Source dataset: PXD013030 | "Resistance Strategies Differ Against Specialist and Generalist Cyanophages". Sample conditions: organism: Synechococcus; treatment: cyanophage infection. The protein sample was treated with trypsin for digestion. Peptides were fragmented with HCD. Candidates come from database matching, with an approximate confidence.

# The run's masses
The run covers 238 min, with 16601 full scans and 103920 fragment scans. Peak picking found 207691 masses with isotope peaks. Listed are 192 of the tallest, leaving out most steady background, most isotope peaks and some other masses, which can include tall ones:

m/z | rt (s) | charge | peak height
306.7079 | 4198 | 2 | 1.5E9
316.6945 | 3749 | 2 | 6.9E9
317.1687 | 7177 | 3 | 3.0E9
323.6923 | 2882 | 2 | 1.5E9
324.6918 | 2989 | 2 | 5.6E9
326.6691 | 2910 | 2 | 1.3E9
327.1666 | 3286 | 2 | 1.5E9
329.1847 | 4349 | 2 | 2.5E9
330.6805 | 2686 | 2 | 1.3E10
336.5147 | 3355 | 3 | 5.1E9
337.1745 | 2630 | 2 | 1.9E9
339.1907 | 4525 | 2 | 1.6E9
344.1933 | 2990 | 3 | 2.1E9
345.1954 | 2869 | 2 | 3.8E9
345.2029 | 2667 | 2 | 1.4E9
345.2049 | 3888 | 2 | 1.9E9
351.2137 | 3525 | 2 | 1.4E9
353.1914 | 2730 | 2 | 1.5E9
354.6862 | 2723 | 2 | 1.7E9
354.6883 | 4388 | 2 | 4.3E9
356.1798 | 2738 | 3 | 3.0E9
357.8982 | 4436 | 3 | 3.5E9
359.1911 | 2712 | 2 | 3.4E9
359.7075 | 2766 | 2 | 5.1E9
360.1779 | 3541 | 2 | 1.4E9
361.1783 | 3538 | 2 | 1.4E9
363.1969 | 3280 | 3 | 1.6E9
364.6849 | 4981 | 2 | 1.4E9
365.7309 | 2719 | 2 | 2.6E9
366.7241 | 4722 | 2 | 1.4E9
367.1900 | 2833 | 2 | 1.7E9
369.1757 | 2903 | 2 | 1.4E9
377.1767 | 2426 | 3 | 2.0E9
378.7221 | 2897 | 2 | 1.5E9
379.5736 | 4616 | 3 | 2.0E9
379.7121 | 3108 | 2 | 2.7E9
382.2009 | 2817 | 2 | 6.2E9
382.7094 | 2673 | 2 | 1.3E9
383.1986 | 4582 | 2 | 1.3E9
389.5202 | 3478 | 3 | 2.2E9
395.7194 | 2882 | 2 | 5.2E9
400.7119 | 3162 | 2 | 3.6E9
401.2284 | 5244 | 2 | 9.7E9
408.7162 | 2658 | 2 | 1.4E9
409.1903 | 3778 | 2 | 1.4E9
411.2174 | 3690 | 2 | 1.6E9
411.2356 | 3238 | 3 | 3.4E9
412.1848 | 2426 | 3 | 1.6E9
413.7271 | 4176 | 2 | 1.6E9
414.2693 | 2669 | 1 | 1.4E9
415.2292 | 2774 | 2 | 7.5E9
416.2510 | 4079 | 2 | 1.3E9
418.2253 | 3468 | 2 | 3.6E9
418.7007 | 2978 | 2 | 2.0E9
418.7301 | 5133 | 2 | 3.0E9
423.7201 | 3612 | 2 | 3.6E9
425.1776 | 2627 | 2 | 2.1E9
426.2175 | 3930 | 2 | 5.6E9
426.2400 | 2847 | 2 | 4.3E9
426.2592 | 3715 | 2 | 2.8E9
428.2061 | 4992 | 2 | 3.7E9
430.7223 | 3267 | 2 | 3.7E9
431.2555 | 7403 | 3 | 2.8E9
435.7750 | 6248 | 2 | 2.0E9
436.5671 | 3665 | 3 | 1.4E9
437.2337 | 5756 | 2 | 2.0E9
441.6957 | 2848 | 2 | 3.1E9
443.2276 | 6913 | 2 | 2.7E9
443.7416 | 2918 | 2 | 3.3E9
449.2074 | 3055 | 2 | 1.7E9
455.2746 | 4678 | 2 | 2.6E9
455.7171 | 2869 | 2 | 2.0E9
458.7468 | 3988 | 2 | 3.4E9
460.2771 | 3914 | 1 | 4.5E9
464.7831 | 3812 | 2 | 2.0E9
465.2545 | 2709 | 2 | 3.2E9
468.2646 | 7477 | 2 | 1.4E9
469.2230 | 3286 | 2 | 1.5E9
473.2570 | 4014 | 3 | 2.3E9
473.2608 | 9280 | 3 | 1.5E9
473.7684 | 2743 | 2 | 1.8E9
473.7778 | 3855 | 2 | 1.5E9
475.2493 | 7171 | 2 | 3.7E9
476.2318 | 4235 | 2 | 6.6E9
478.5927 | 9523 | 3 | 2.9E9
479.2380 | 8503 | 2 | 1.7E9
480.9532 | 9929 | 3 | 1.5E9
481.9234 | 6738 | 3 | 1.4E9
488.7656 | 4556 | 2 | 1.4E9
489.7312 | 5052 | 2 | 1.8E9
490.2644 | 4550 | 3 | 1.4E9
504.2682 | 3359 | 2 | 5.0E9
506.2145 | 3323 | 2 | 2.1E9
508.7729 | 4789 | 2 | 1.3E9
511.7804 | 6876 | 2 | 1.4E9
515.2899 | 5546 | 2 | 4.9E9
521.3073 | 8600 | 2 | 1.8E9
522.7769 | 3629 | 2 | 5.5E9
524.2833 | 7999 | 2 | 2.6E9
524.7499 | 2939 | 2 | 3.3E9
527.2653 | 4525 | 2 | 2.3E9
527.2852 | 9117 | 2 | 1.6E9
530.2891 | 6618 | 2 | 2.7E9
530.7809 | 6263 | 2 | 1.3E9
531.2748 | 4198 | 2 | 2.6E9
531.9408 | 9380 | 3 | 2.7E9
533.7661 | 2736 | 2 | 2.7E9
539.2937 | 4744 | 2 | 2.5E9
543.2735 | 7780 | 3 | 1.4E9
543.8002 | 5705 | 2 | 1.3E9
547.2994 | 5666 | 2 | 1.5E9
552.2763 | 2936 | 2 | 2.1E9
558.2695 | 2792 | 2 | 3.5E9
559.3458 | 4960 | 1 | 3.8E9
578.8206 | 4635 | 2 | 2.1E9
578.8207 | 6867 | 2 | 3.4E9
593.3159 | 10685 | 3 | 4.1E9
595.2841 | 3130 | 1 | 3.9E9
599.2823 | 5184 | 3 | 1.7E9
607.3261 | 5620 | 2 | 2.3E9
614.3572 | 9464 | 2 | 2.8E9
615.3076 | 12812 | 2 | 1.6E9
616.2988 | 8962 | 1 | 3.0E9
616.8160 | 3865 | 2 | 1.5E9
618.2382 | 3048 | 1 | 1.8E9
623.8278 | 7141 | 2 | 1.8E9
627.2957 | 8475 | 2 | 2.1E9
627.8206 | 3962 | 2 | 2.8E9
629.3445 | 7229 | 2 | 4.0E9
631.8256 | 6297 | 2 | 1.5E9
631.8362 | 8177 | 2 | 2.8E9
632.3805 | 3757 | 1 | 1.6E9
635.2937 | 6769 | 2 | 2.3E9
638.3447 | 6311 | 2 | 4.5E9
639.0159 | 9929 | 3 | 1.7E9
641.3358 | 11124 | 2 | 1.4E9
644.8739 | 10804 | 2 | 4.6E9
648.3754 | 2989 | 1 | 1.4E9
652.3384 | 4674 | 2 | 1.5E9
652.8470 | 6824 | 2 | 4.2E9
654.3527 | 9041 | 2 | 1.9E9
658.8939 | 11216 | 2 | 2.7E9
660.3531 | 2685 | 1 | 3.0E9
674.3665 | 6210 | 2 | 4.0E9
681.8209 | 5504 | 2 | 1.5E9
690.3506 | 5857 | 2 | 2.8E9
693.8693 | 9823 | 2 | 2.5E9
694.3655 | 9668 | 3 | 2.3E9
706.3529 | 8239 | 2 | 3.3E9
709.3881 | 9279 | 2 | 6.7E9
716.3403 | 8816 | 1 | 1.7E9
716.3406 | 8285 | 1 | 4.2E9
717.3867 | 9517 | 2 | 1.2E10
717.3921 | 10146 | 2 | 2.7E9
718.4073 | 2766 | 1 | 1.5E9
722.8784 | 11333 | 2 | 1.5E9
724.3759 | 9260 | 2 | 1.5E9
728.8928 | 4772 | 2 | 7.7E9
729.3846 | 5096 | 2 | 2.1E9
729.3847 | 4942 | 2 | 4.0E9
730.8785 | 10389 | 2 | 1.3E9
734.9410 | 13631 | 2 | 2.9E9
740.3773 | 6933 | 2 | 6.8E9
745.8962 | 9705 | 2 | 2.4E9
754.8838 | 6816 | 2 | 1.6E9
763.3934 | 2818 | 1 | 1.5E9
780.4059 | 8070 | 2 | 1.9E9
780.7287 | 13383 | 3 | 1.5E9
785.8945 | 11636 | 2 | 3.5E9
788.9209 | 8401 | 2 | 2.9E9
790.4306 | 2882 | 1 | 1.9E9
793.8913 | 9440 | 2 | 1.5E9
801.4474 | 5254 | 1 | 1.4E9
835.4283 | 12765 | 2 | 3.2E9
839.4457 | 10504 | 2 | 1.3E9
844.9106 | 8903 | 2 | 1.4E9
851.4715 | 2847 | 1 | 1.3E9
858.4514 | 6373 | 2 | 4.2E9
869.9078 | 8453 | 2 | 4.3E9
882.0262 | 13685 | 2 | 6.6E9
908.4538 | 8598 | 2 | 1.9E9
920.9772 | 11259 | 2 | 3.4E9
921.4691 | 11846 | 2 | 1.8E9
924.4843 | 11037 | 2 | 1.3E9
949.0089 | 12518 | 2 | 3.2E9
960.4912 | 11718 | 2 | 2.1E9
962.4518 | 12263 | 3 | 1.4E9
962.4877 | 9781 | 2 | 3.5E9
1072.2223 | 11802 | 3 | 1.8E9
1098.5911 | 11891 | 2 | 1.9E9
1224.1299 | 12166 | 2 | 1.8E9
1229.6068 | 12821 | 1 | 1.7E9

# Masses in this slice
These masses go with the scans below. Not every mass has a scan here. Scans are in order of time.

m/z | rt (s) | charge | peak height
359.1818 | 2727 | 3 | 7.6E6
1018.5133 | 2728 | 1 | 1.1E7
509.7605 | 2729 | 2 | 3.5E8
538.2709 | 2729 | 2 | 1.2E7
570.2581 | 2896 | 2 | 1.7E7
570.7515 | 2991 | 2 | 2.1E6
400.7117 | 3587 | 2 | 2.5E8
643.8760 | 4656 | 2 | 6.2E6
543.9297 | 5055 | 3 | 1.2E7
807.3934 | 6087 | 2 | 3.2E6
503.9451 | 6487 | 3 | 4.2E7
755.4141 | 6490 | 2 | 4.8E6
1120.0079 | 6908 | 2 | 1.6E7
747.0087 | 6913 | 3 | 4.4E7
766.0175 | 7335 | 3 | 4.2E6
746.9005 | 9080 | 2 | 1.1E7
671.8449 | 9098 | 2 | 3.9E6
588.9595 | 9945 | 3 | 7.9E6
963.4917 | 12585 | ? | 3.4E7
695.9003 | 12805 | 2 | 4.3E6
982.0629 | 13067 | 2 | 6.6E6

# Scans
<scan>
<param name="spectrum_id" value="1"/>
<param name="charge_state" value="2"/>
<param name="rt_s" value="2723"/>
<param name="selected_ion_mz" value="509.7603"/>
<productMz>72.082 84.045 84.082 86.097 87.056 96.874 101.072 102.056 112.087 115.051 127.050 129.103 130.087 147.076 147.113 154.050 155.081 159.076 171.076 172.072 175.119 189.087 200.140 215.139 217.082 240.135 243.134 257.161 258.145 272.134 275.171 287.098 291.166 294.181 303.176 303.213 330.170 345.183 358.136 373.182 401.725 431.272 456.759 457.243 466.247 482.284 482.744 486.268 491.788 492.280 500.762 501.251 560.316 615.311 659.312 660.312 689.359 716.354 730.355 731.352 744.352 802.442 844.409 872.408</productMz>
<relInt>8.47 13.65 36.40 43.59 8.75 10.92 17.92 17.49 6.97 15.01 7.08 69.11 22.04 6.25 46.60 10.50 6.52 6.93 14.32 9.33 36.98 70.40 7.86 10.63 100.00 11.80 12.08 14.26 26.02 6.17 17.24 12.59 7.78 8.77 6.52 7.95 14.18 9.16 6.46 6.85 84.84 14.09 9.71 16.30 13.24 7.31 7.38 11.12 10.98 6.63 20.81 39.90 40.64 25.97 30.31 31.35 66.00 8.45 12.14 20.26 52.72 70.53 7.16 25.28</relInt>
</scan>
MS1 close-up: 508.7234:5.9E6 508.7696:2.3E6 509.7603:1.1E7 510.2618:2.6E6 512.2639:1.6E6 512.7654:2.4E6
Candidate peptides:
#1 SELEEQKR - 0.95
Peaks accounted for: imm. E-H2O = 84.045; imm. K-NH3 = 84.082; imm. L/I = 86.097; imm. Q = 101.072; imm. E = 102.056; imm. R-NH3 = 112.087; y1 = 175.119; a2 = 189.087; int(EL-CO) = 215.139; b2 = 217.082; int(EL) = 243.134; int(QK) = 257.161; y2 = 303.213; b3 = 330.170; y5(2+) = 345.183; y6(2+) = 401.725; y3 = 431.272; y7-H2O(2+) = 457.243; y7(2+) = 466.247; parent-H2O(2+) = 500.762; parent-NH3(2+) = 501.251; y4 = 560.316; y5 = 689.359; y6 = 802.442; b7 = 844.409

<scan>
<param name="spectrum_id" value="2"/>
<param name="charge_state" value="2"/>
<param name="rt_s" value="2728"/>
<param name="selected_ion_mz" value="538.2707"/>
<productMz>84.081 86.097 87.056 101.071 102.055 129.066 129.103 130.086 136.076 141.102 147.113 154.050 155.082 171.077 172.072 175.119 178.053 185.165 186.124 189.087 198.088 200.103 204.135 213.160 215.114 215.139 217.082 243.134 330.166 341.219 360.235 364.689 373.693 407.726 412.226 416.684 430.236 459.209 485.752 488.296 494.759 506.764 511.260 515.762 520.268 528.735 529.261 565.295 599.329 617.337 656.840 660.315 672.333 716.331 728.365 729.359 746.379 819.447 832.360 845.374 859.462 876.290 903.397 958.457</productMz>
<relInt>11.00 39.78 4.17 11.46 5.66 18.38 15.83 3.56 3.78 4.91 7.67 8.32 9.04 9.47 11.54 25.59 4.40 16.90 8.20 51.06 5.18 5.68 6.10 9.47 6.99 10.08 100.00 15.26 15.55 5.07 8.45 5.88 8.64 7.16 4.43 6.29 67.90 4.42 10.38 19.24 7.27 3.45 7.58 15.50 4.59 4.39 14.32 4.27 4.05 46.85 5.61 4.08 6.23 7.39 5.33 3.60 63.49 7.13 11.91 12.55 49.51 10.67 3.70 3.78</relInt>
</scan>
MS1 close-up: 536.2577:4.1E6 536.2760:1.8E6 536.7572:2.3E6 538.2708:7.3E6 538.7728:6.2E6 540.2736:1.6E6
Compared with scan 1, the neutral mass is about 57.02 Da heavier. Shared peaks include that scan's b2, b3 and y1. Shifted by that mass, divided by the ion's charge: scan 1's y2 to 360.235, y3 to 488.296, y4 to 617.337, y5 to 746.379, y5(2+) to 373.693.
Candidate peptides:
#1 SELEEQK(+57.02)R - 0.90
Peaks accounted for: imm. L/I = 86.097; imm. Q = 101.071; imm. E = 102.055; y1 = 175.119; a2 = 189.087; int(EL-CO) = 215.139; b2 = 217.082; int(EL) = 243.134; b3 = 330.166; y2 = 360.235; y5-H2O(2+) = 364.689; y5(2+) = 373.693; y6(2+) = 430.236; b4 = 459.209; y7-H2O(2+) = 485.752; y3 = 488.296; y7(2+) = 494.759; y4-H2O = 599.329; y4 = 617.337; y5-H2O = 728.365; y5-NH3 = 729.359; y5 = 746.379; y6 = 859.462

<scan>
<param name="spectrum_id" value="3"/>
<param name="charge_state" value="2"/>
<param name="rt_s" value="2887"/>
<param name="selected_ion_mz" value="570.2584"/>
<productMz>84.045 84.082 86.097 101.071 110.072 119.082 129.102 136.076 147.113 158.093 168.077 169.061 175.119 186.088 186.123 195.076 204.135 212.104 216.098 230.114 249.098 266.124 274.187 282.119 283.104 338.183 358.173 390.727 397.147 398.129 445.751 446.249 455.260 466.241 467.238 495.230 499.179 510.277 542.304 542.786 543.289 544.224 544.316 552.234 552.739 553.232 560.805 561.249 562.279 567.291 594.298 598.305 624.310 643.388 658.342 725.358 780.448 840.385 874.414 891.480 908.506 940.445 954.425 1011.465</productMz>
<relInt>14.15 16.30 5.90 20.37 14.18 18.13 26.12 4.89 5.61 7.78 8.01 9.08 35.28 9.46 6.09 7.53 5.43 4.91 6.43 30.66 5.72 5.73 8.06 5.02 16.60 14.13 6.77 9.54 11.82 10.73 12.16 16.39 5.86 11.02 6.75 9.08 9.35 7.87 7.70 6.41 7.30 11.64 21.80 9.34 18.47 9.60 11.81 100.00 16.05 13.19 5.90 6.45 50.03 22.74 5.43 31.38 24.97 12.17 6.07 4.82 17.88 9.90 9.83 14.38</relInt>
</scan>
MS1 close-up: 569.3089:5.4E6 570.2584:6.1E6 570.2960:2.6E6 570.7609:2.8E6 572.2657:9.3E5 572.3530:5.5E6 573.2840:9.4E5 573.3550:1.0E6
Candidate peptides:
#1 QGNDTGTQYR - 0.99
Peaks accounted for: imm. Q-NH3 = 84.045; a1 = 101.071; imm. Y = 136.076; a2 = 158.093; b2-H2O = 168.077; b2-NH3 = 169.061; y1 = 175.119; b2 = 186.088; b3-H2O = 282.119; b3-NH3 = 283.104; y2 = 338.183; b4-H2O = 397.147; b4-NH3 = 398.129; y3 = 466.241; b5-NH3 = 499.179; parent-H2O(2+) = 561.249; y4 = 567.291; y5 = 624.310; y6 = 725.358; y7 = 840.385; y8 = 954.425
Likely also present: TQQHVNGVVR, charge 2, m/z 569.31; its peaks: b2 = 230.114; y2 = 274.187; b3 = 358.173; b4 = 495.230; b5 = 594.298; y6 = 643.388; y7 = 780.448; y8 = 908.506

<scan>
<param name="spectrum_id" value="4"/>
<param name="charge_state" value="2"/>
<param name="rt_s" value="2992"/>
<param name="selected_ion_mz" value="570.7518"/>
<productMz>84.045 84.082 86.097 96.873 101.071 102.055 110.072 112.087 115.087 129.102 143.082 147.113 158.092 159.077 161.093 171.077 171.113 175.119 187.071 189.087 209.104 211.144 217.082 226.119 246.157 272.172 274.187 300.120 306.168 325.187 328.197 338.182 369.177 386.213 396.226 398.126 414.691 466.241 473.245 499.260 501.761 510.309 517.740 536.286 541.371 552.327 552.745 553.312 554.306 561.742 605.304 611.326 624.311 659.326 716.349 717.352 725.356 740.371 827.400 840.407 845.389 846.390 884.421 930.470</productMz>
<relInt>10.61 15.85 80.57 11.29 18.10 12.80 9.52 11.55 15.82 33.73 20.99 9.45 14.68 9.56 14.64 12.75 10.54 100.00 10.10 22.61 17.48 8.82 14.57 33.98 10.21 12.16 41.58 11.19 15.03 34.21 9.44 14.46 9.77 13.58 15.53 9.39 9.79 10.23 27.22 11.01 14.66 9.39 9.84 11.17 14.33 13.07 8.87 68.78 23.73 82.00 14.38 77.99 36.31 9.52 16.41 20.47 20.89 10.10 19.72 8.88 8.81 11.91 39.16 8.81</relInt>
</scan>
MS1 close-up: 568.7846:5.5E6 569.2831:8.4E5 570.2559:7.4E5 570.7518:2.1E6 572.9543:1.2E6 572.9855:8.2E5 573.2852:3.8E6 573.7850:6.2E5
Against scan 3, this peptide measures about 0.99 Da heavier. Recurring here: that scan's y1, y2, y3, y5 and y6. Moved by the same mass: scan 3's b2 to 187.071.
Candidate peptides:
#1 Q(+0.98)GNDTGTQYR - 0.70
#2 QGN(+0.98)DTGTQYR - 0.25
The peaks do not settle the modification site.
Peaks accounted for, assuming the first: imm. Q-NH3 = 84.045; imm. Q = 101.071; a1 = 102.055; imm. R-NH3 = 112.087; y1-NH3 = 158.092; a2 = 159.077; y1 = 175.119; b2 = 187.071; y2 = 338.182; y3 = 466.241; parent-H2O(2+) = 561.742; y5 = 624.311; y6 = 725.356

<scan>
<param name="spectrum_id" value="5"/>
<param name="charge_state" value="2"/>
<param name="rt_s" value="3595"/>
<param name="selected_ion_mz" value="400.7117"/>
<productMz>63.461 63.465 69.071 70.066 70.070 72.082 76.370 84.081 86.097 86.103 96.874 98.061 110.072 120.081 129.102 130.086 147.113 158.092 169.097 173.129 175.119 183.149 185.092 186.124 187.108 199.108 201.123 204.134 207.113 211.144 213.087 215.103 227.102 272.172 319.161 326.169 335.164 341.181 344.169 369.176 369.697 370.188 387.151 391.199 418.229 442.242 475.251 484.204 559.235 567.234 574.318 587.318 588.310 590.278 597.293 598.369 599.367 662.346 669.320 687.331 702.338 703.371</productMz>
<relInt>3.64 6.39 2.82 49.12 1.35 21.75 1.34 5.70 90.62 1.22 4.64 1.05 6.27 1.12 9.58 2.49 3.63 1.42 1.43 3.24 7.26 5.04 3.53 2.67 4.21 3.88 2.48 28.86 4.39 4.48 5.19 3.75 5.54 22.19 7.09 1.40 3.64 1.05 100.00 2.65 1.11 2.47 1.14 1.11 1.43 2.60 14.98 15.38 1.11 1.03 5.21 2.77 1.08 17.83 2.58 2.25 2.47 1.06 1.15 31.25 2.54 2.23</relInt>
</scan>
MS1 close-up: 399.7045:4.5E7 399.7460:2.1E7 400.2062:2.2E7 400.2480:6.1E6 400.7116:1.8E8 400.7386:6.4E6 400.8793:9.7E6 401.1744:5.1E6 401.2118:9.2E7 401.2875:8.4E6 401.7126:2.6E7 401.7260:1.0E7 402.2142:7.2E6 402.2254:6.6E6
Candidate peptides:
#1 IPDGVDGK - 0.99
Peaks accounted for: imm. P = 70.066; imm. V = 72.082; imm. K-NH3 = 84.081; imm. L/I = 86.097; y1-H2O = 129.102; y1-NH3 = 130.086; y1 = 147.113; a2 = 183.149; int(PD-CO) = 185.092; y2-H2O = 186.124; y2-NH3 = 187.108; y2 = 204.134; b2 = 211.144; int(PD) = 213.087; int(VD) = 215.103; y3 = 319.161; b3 = 326.169; y7-H2O(2+) = 335.164; y7(2+) = 344.169; int(PDGV) = 369.176; int(DGVD) = 387.151; y4 = 418.229; y5 = 475.251; int(PDGVD) = 484.204; y6 = 590.278; b6 = 597.293; y7-H2O = 669.320; y7 = 687.331

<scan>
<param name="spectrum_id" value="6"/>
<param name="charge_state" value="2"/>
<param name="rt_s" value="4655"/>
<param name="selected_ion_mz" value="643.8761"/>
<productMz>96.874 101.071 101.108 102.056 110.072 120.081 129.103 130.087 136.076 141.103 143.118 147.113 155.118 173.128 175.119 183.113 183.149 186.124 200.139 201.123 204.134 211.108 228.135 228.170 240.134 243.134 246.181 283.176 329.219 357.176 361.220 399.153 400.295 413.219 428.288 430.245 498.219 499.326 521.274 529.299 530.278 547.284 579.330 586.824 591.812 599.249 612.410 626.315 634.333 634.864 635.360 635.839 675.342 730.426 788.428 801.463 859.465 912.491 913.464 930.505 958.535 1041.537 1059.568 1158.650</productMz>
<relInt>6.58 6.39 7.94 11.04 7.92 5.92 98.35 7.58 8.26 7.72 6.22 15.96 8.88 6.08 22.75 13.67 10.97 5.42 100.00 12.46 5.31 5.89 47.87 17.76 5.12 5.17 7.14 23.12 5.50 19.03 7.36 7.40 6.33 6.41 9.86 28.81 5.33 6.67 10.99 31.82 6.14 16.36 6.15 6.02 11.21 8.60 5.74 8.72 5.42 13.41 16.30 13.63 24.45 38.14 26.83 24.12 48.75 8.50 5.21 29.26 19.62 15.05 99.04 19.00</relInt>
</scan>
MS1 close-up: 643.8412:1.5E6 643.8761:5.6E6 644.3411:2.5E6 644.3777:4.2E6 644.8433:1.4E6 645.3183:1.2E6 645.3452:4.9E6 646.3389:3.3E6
Candidate peptides:
#1 KVTVAIQGESVR - 0.99
Peaks accounted for: imm. Q = 101.071; a1 = 101.108; imm. E = 102.056; y1 = 175.119; b2 = 228.170; b3 = 329.219; y3 = 361.220; a4 = 400.295; b4 = 428.288; b5 = 499.326; y5 = 547.284; b6 = 612.410; parent-NH3(2+) = 635.360; y6 = 675.342; y7 = 788.428; y8 = 859.465; y9 = 958.535; y11 = 1158.650

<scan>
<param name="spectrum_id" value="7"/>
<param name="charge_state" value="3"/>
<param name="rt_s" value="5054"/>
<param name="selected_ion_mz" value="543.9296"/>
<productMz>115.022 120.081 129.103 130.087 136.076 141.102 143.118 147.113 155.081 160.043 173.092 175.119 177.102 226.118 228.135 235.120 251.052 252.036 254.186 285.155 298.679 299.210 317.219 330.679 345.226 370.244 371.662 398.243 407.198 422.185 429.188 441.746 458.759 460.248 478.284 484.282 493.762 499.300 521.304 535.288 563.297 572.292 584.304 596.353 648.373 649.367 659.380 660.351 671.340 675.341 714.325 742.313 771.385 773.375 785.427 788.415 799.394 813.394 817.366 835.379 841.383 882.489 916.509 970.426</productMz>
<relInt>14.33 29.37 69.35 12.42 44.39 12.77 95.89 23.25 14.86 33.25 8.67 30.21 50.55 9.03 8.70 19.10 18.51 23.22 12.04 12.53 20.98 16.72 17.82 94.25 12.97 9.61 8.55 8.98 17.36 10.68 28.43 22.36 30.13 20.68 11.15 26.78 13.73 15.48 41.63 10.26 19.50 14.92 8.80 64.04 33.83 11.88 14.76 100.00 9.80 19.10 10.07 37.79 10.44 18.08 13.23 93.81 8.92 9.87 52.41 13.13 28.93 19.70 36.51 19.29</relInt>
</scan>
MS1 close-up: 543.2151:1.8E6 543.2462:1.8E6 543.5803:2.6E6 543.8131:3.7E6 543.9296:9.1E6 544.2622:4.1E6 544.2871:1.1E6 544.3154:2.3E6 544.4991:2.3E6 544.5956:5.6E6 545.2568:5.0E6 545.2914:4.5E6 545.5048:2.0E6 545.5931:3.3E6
Candidate peptides:
#1 YQHPSEVEPGM(+15.99)LAR - 0.90
Peaks accounted for: imm. Y = 136.076; y1 = 175.119; y6-CH4SO(2+) = 298.679; y6(2+) = 330.679; b6(2+) = 371.662; b3 = 429.188; y5-CH4SO = 499.300; y5 = 563.297; y6-CH4SO = 596.353; y6 = 660.351; a6 = 714.325; b6 = 742.313; y7-H2O = 771.385; a7 = 813.394; b7 = 841.383; b8 = 970.426

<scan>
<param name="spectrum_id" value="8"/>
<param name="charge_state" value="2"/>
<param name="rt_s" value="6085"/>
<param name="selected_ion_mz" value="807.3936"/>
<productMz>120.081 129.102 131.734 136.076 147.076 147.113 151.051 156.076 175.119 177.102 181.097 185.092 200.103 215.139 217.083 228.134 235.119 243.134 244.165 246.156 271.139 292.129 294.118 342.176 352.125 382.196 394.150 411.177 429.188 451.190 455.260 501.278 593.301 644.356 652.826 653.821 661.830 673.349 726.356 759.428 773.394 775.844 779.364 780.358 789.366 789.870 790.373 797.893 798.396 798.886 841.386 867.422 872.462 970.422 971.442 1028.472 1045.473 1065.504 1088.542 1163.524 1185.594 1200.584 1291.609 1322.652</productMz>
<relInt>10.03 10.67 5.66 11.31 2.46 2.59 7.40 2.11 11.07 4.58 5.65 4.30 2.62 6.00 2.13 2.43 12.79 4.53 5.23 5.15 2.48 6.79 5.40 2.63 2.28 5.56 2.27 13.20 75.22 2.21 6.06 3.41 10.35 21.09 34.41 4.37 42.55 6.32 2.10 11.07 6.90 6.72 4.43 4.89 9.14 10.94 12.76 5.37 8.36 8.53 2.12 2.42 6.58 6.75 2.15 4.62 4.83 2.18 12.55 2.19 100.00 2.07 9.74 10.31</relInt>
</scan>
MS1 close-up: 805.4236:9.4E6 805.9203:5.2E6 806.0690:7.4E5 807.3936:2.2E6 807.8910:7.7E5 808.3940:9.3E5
Compared with scan 7, this peptide measures about 15.99 Da lighter. Shared peaks include scan 7's b3, b7, b8 and y1. Shifted by that mass: scan 7's y6 to 644.356.
Candidate peptides:
#1 YQHPSEVEPGMLAR - 0.99
Peaks accounted for: imm. Y = 136.076; y1 = 175.119; int(PS) = 185.092; int(SE) = 217.083; int(HP) = 235.119; y2 = 246.156; b2 = 292.129; b3-H2O = 411.177; b3 = 429.188; y11(2+) = 593.301; y6 = 644.356; y12-H2O(2+) = 652.826; y12(2+) = 661.830; y7 = 773.394; b7 = 841.386; y8 = 872.462; b8 = 970.422; y10 = 1088.542; y11 = 1185.594; y12 = 1322.652

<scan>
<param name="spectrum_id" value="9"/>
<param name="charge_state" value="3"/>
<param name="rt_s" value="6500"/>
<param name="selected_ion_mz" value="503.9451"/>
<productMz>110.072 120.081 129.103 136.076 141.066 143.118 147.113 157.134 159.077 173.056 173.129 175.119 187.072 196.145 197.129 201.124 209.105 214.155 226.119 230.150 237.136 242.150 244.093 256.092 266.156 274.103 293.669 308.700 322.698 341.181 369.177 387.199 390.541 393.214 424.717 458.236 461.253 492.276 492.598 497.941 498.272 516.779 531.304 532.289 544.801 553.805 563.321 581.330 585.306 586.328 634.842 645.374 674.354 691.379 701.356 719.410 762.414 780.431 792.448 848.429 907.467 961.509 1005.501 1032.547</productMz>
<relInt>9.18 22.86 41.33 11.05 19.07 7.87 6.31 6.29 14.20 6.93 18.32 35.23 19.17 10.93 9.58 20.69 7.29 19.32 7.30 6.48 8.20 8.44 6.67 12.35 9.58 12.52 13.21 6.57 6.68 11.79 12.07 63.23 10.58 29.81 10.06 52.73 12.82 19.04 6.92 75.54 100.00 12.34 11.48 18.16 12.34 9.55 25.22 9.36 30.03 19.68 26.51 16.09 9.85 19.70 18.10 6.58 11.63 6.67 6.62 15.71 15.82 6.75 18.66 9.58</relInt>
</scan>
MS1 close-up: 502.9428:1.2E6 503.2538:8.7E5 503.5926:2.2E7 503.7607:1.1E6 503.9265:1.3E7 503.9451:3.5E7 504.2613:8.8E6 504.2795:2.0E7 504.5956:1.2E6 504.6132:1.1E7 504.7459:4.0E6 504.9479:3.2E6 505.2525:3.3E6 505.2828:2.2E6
Candidate peptides:
#1 QLVHALFDKAPDR - 0.99
Peaks accounted for: imm. H = 110.072; imm. F = 120.081; y1 = 175.119; int(HA) = 209.105; a2 = 214.155; int(VH) = 237.136; b2 = 242.150; b5-H2O(2+) = 266.156; y5(2+) = 293.669; b6-H2O(2+) = 322.698; y3 = 387.199; y10(3+) = 390.541; y7(2+) = 424.717; y4 = 458.236; b4-NH3 = 461.253; parent-H2O(3+) = 497.941; parent-NH3(3+) = 498.272; y9(2+) = 516.779; b5-H2O = 531.304; b5-NH3 = 532.289; b10-NH3(2+) = 553.805; y10(2+) = 585.306; y5 = 586.328; y11(2+) = 634.842; b6-NH3 = 645.374; y12(2+) = 691.379; y6 = 701.356; y7 = 848.429; b8-NH3 = 907.467; y8 = 961.509; y9 = 1032.547

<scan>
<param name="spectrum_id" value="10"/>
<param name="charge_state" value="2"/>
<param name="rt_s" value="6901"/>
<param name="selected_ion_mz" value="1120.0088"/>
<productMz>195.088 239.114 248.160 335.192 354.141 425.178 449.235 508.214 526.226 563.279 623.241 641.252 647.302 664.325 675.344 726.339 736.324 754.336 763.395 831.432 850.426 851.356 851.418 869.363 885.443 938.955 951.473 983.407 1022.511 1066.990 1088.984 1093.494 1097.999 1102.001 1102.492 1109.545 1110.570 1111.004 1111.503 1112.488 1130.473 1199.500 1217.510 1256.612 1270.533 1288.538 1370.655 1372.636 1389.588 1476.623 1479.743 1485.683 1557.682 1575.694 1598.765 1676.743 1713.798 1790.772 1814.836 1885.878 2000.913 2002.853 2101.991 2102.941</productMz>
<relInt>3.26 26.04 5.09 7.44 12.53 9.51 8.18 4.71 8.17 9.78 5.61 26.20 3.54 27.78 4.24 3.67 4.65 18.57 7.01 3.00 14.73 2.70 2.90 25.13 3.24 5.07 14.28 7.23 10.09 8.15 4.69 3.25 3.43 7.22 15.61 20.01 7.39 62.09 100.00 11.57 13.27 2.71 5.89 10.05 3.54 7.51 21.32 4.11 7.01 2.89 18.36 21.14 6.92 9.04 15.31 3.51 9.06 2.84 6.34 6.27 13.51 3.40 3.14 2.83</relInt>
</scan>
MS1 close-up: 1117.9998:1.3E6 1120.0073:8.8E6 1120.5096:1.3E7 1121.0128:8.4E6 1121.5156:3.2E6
Candidate peptides:
#1 HTDATDIDNFSATSVTNNSTK - 0.99
Peaks accounted for: b2 = 239.114; y2 = 248.160; y3 = 335.192; b3 = 354.141; b4 = 425.178; y4 = 449.235; b5-H2O = 508.214; b5 = 526.226; y5 = 563.279; b6-H2O = 623.241; b6 = 641.252; y6-NH3 = 647.302; y6 = 664.325; a7 = 726.339; b7-H2O = 736.324; b7 = 754.336; y7 = 763.395; y8 = 850.426; b8-H2O = 851.356; b8 = 869.363; y9 = 951.473; b9 = 983.407; y10 = 1022.511; y11 = 1109.545; parent-H2O(2+) = 1111.004; parent-NH3(2+) = 1111.503; b10 = 1130.473; b11-H2O = 1199.500; b11 = 1217.510; y12 = 1256.612; b12-H2O = 1270.533; b12 = 1288.538; y13 = 1370.655; b13 = 1389.588; b14 = 1476.623; y14 = 1485.683; b15-H2O = 1557.682; b15 = 1575.694; y15 = 1598.765; b16 = 1676.743; y16 = 1713.798; b17 = 1790.772; y17 = 1814.836; y18 = 1885.878; y19 = 2000.913

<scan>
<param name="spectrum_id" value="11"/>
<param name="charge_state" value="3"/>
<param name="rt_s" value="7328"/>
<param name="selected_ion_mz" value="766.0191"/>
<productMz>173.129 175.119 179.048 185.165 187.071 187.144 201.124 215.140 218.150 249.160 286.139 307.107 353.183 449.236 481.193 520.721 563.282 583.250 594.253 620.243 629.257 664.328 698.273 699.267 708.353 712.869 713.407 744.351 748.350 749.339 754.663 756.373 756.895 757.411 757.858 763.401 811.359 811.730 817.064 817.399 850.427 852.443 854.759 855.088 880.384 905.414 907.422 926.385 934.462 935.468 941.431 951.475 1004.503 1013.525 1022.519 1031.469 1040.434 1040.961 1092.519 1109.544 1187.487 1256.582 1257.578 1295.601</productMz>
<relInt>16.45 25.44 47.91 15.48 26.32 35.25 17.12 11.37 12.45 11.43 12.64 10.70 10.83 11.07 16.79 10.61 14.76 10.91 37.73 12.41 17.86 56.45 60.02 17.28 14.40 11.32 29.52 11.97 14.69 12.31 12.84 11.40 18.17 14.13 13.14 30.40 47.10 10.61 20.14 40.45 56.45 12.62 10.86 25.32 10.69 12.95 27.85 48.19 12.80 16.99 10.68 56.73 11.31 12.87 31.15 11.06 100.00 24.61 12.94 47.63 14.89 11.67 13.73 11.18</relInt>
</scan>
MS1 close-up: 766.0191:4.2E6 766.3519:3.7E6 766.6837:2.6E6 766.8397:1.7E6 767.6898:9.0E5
Candidate peptides:
#1 H(+57.02)TDATDIDNFSATSVTNNSTK - 0.45
#2 (+57.02)-HTDATDIDNFSATSVTNNSTK - 0.10
#3 HTD(+57.02)ATDIDNFSATSVTNNSTK - 0.10
The peaks do not settle the modification site.
Peaks accounted for, assuming the first: int(VT-CO) = 173.129; int(DA) = 187.071; int(VT) = 201.124; y4 = 449.236; b9(2+) = 520.721; y5 = 563.282; b5 = 583.250; b10(2+) = 594.253; b11-NH3(2+) = 629.257; y6 = 664.328; b6 = 698.273; y7 = 763.401; b7 = 811.359; y8 = 850.427; b8 = 926.385; y9-NH3 = 934.462; y9 = 951.475; y10-H2O = 1004.503; y10 = 1022.519; b9 = 1040.434; y11-NH3 = 1092.519; y11 = 1109.544; b10 = 1187.487

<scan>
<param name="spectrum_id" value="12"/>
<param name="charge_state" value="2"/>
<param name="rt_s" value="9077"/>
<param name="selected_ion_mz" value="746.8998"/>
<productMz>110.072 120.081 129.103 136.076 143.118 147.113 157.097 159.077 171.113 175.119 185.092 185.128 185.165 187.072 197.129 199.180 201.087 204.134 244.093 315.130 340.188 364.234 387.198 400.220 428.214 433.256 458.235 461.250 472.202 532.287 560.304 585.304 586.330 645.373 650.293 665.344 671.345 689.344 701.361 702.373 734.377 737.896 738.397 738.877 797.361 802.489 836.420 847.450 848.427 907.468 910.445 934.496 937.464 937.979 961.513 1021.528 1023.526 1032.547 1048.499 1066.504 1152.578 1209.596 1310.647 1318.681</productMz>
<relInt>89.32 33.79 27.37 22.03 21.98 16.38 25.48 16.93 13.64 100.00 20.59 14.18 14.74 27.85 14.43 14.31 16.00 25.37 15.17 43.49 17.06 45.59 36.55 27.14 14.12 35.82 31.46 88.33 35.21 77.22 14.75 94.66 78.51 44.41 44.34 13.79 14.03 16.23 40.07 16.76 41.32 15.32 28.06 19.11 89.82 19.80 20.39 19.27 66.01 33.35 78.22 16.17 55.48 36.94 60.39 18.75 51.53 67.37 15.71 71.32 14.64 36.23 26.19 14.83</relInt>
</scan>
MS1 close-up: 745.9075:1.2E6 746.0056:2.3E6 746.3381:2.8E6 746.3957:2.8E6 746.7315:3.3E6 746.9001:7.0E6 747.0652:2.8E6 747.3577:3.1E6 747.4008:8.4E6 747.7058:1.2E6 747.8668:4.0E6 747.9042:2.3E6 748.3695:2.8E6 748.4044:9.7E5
Relative to scan 9, this peptide measures about 17.03 Da lighter. Shared peaks include scan 9's y3, y4, y5, y6, y7, y8, y9 and y10(2+).
Candidate peptides:
#1 (-17.03)-QLVHALFDKAPDR - 0.99
Peaks accounted for: imm. H = 110.072; imm. F = 120.081; y1 = 175.119; int(AL) = 185.128; a2 = 197.129; y3 = 387.198; a4 = 433.256; y4 = 458.235; b4 = 461.250; b5 = 532.287; y10(2+) = 585.304; y5 = 586.330; b6 = 645.373; y6 = 701.361; parent-H2O(2+) = 737.896; y7 = 848.427; b8 = 907.468; y8 = 961.513; y9 = 1032.547; y10-NH3 = 1152.578; b12 = 1318.681
Likely also present: SPTGEIIFGGETMR, charge 2, m/z 747.86; its peaks: b2 = 185.092; b5 = 472.202; y6 = 650.293; y7 = 797.361; y8 = 910.445; y9 = 1023.526; y11 = 1209.596; y12 = 1310.647

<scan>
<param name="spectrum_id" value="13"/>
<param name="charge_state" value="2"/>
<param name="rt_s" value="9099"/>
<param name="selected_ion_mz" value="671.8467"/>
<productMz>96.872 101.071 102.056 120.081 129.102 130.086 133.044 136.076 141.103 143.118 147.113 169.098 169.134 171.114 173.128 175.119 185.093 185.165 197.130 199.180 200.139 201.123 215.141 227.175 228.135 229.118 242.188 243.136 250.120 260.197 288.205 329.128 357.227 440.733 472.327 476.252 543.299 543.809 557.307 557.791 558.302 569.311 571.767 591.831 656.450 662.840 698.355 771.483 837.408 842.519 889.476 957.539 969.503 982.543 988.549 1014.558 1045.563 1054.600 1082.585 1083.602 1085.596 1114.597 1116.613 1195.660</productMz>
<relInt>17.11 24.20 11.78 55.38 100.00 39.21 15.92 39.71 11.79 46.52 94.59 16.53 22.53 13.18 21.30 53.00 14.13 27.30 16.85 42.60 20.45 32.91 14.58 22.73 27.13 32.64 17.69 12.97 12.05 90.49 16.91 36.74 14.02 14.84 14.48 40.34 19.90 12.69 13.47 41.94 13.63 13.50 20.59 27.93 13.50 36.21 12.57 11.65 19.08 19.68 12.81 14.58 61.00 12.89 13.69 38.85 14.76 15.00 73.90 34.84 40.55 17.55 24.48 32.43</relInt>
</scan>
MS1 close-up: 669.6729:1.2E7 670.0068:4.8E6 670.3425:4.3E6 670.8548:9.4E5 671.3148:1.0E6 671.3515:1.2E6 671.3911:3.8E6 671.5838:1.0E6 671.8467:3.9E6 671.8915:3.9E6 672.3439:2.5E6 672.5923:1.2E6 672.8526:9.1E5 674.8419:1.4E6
Candidate peptides:
#1 C(+57.02)PAGDADAIALLR - 0.99
Peaks accounted for: a1 = 133.044; y1 = 175.119; y2 = 288.205; b3 = 329.128; y4 = 472.327; y11(2+) = 543.299; y12(2+) = 591.831; y6 = 656.450; parent-H2O(2+) = 662.840; y7 = 771.483; y8 = 842.519; y9 = 957.539; y10 = 1014.558; y11 = 1085.596

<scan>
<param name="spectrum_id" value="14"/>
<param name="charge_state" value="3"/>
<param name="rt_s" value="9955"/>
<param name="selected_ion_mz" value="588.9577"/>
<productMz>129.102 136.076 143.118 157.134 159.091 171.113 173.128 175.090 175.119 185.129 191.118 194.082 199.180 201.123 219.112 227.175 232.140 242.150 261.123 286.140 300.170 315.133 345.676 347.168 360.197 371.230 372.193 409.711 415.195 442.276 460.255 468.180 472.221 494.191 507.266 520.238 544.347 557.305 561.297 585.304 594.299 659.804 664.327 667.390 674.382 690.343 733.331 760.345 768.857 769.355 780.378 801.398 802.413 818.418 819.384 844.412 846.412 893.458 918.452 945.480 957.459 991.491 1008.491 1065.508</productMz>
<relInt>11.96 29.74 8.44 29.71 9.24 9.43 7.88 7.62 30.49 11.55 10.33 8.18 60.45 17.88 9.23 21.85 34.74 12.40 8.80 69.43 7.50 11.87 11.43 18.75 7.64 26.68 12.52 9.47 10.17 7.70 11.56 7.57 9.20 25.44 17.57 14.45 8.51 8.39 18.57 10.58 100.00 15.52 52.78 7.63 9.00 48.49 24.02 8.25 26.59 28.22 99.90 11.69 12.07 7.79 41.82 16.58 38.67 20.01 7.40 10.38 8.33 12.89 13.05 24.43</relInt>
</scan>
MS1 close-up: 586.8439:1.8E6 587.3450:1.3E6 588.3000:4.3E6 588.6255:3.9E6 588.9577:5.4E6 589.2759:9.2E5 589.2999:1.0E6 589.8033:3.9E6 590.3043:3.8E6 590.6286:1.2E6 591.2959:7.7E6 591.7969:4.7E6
Candidate peptides:
#1 AERFDNLVEGLTEDR picked at isotope +1 - 0.90
Peaks accounted for: y1 = 175.119; int(VEG) = 286.140; y6(2+) = 345.676; b7-NH3(2+) = 415.195; y9-H2O(2+) = 507.266; y4 = 520.238; y6 = 690.343; b6 = 733.331; a7 = 818.418; y7 = 819.384; b7 = 846.412; y8 = 918.452; b8 = 945.480

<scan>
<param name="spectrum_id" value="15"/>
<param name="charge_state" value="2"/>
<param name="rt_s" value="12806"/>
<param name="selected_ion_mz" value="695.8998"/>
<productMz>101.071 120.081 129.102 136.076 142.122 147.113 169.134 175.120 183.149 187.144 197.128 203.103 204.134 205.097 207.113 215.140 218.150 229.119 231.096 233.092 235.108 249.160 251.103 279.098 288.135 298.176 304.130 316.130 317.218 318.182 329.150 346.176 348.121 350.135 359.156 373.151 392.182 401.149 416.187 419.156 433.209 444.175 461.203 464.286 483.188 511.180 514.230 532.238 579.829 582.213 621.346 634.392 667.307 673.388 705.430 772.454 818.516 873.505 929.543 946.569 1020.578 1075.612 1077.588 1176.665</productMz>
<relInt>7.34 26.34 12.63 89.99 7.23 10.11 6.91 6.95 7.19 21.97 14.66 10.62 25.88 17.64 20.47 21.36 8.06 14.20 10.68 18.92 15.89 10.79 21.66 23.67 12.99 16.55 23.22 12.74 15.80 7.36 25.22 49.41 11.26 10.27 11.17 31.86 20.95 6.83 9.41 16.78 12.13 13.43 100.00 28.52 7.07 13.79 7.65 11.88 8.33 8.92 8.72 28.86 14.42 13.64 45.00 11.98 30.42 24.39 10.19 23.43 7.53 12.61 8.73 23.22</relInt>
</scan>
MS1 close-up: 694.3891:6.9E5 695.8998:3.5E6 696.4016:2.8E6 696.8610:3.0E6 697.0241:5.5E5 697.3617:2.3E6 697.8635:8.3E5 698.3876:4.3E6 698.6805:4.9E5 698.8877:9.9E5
Candidate peptides:
#1 LTTEQLAGIFLGK - 0.99
Peaks accounted for: imm. Q = 101.071; imm. F = 120.081; y1-H2O = 129.102; y1 = 147.113; a2 = 187.144; b2-H2O = 197.128; y2 = 204.134; b2 = 215.140; b3-H2O = 298.176; y3 = 317.218; int(GIF) = 318.182; int(TEQ) = 359.156; y4 = 464.286; y11-H2O(2+) = 579.829; y6 = 634.392; y7 = 705.430; y8 = 818.516; y9-NH3 = 929.543; y9 = 946.569; y10 = 1075.612; y11 = 1176.665

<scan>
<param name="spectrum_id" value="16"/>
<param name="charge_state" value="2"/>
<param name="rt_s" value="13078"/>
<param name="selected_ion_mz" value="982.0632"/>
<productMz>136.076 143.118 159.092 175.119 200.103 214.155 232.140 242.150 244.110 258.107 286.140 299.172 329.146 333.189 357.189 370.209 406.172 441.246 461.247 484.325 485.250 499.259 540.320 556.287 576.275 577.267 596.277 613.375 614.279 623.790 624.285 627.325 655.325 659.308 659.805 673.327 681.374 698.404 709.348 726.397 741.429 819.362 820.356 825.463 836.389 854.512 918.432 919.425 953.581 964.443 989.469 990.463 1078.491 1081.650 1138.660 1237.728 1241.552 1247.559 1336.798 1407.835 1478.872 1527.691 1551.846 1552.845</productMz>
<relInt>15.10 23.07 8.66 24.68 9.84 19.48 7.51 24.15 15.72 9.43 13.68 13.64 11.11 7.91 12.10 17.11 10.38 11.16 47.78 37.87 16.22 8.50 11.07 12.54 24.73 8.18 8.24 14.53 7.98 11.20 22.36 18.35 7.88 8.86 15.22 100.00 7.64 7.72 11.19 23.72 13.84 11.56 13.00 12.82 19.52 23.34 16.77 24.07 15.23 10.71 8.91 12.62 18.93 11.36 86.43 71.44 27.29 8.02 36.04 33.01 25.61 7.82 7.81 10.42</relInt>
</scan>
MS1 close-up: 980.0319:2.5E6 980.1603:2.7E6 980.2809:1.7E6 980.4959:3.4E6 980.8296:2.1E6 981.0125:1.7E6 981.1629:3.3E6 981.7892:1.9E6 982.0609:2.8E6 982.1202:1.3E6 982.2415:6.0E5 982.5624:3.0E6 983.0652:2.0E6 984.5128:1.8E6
Candidate peptides:
#1 WGLQAAVVGQVLQEPLVR - 0.99
Peaks accounted for: imm. W = 159.092; y1 = 175.119; int(QA) = 200.103; int(LQ-CO) = 214.155; int(LQ) = 242.150; b2 = 244.110; int(QE) = 258.107; int(GLQ) = 299.172; b3 = 357.189; int(GLQA) = 370.209; y4 = 484.325; b4 = 485.250; b5 = 556.287; y5 = 613.375; b6 = 627.325; a7 = 698.404; b7 = 726.397; y6 = 741.429; b8 = 825.463; y7 = 854.512; y8 = 953.581; y9 = 1081.650; y10 = 1138.660; y11 = 1237.728; y12 = 1336.798; y13 = 1407.835; y14 = 1478.872

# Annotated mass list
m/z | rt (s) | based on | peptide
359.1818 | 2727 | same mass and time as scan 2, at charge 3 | SELEEQK(+57.02)R
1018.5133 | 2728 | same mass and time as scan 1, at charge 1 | SELEEQKR
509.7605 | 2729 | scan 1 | SELEEQKR
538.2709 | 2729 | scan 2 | SELEEQK(+57.02)R
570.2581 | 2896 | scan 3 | QGNDTGTQYR
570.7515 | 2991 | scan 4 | Q(+0.98)GNDTGTQYR (site uncertain)
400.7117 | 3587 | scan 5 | IPDGVDGK
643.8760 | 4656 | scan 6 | KVTVAIQGESVR
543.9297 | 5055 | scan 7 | YQHPSEVEPGM(+15.99)LAR
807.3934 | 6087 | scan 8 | YQHPSEVEPGMLAR
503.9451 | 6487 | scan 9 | QLVHALFDKAPDR
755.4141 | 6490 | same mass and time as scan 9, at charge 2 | QLVHALFDKAPDR
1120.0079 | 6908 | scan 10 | HTDATDIDNFSATSVTNNSTK
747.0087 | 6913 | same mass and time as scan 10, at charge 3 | HTDATDIDNFSATSVTNNSTK
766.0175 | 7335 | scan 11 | H(+57.02)TDATDIDNFSATSVTNNSTK (only a guess)
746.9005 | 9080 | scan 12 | (-17.03)-QLVHALFDKAPDR
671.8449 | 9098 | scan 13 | C(+57.02)PAGDADAIALLR
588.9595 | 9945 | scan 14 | AERFDNLVEGLTEDR picked at isotope +1
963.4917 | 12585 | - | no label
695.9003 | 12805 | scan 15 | LTTEQLAGIFLGK
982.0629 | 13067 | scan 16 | WGLQAAVVGQVLQEPLVR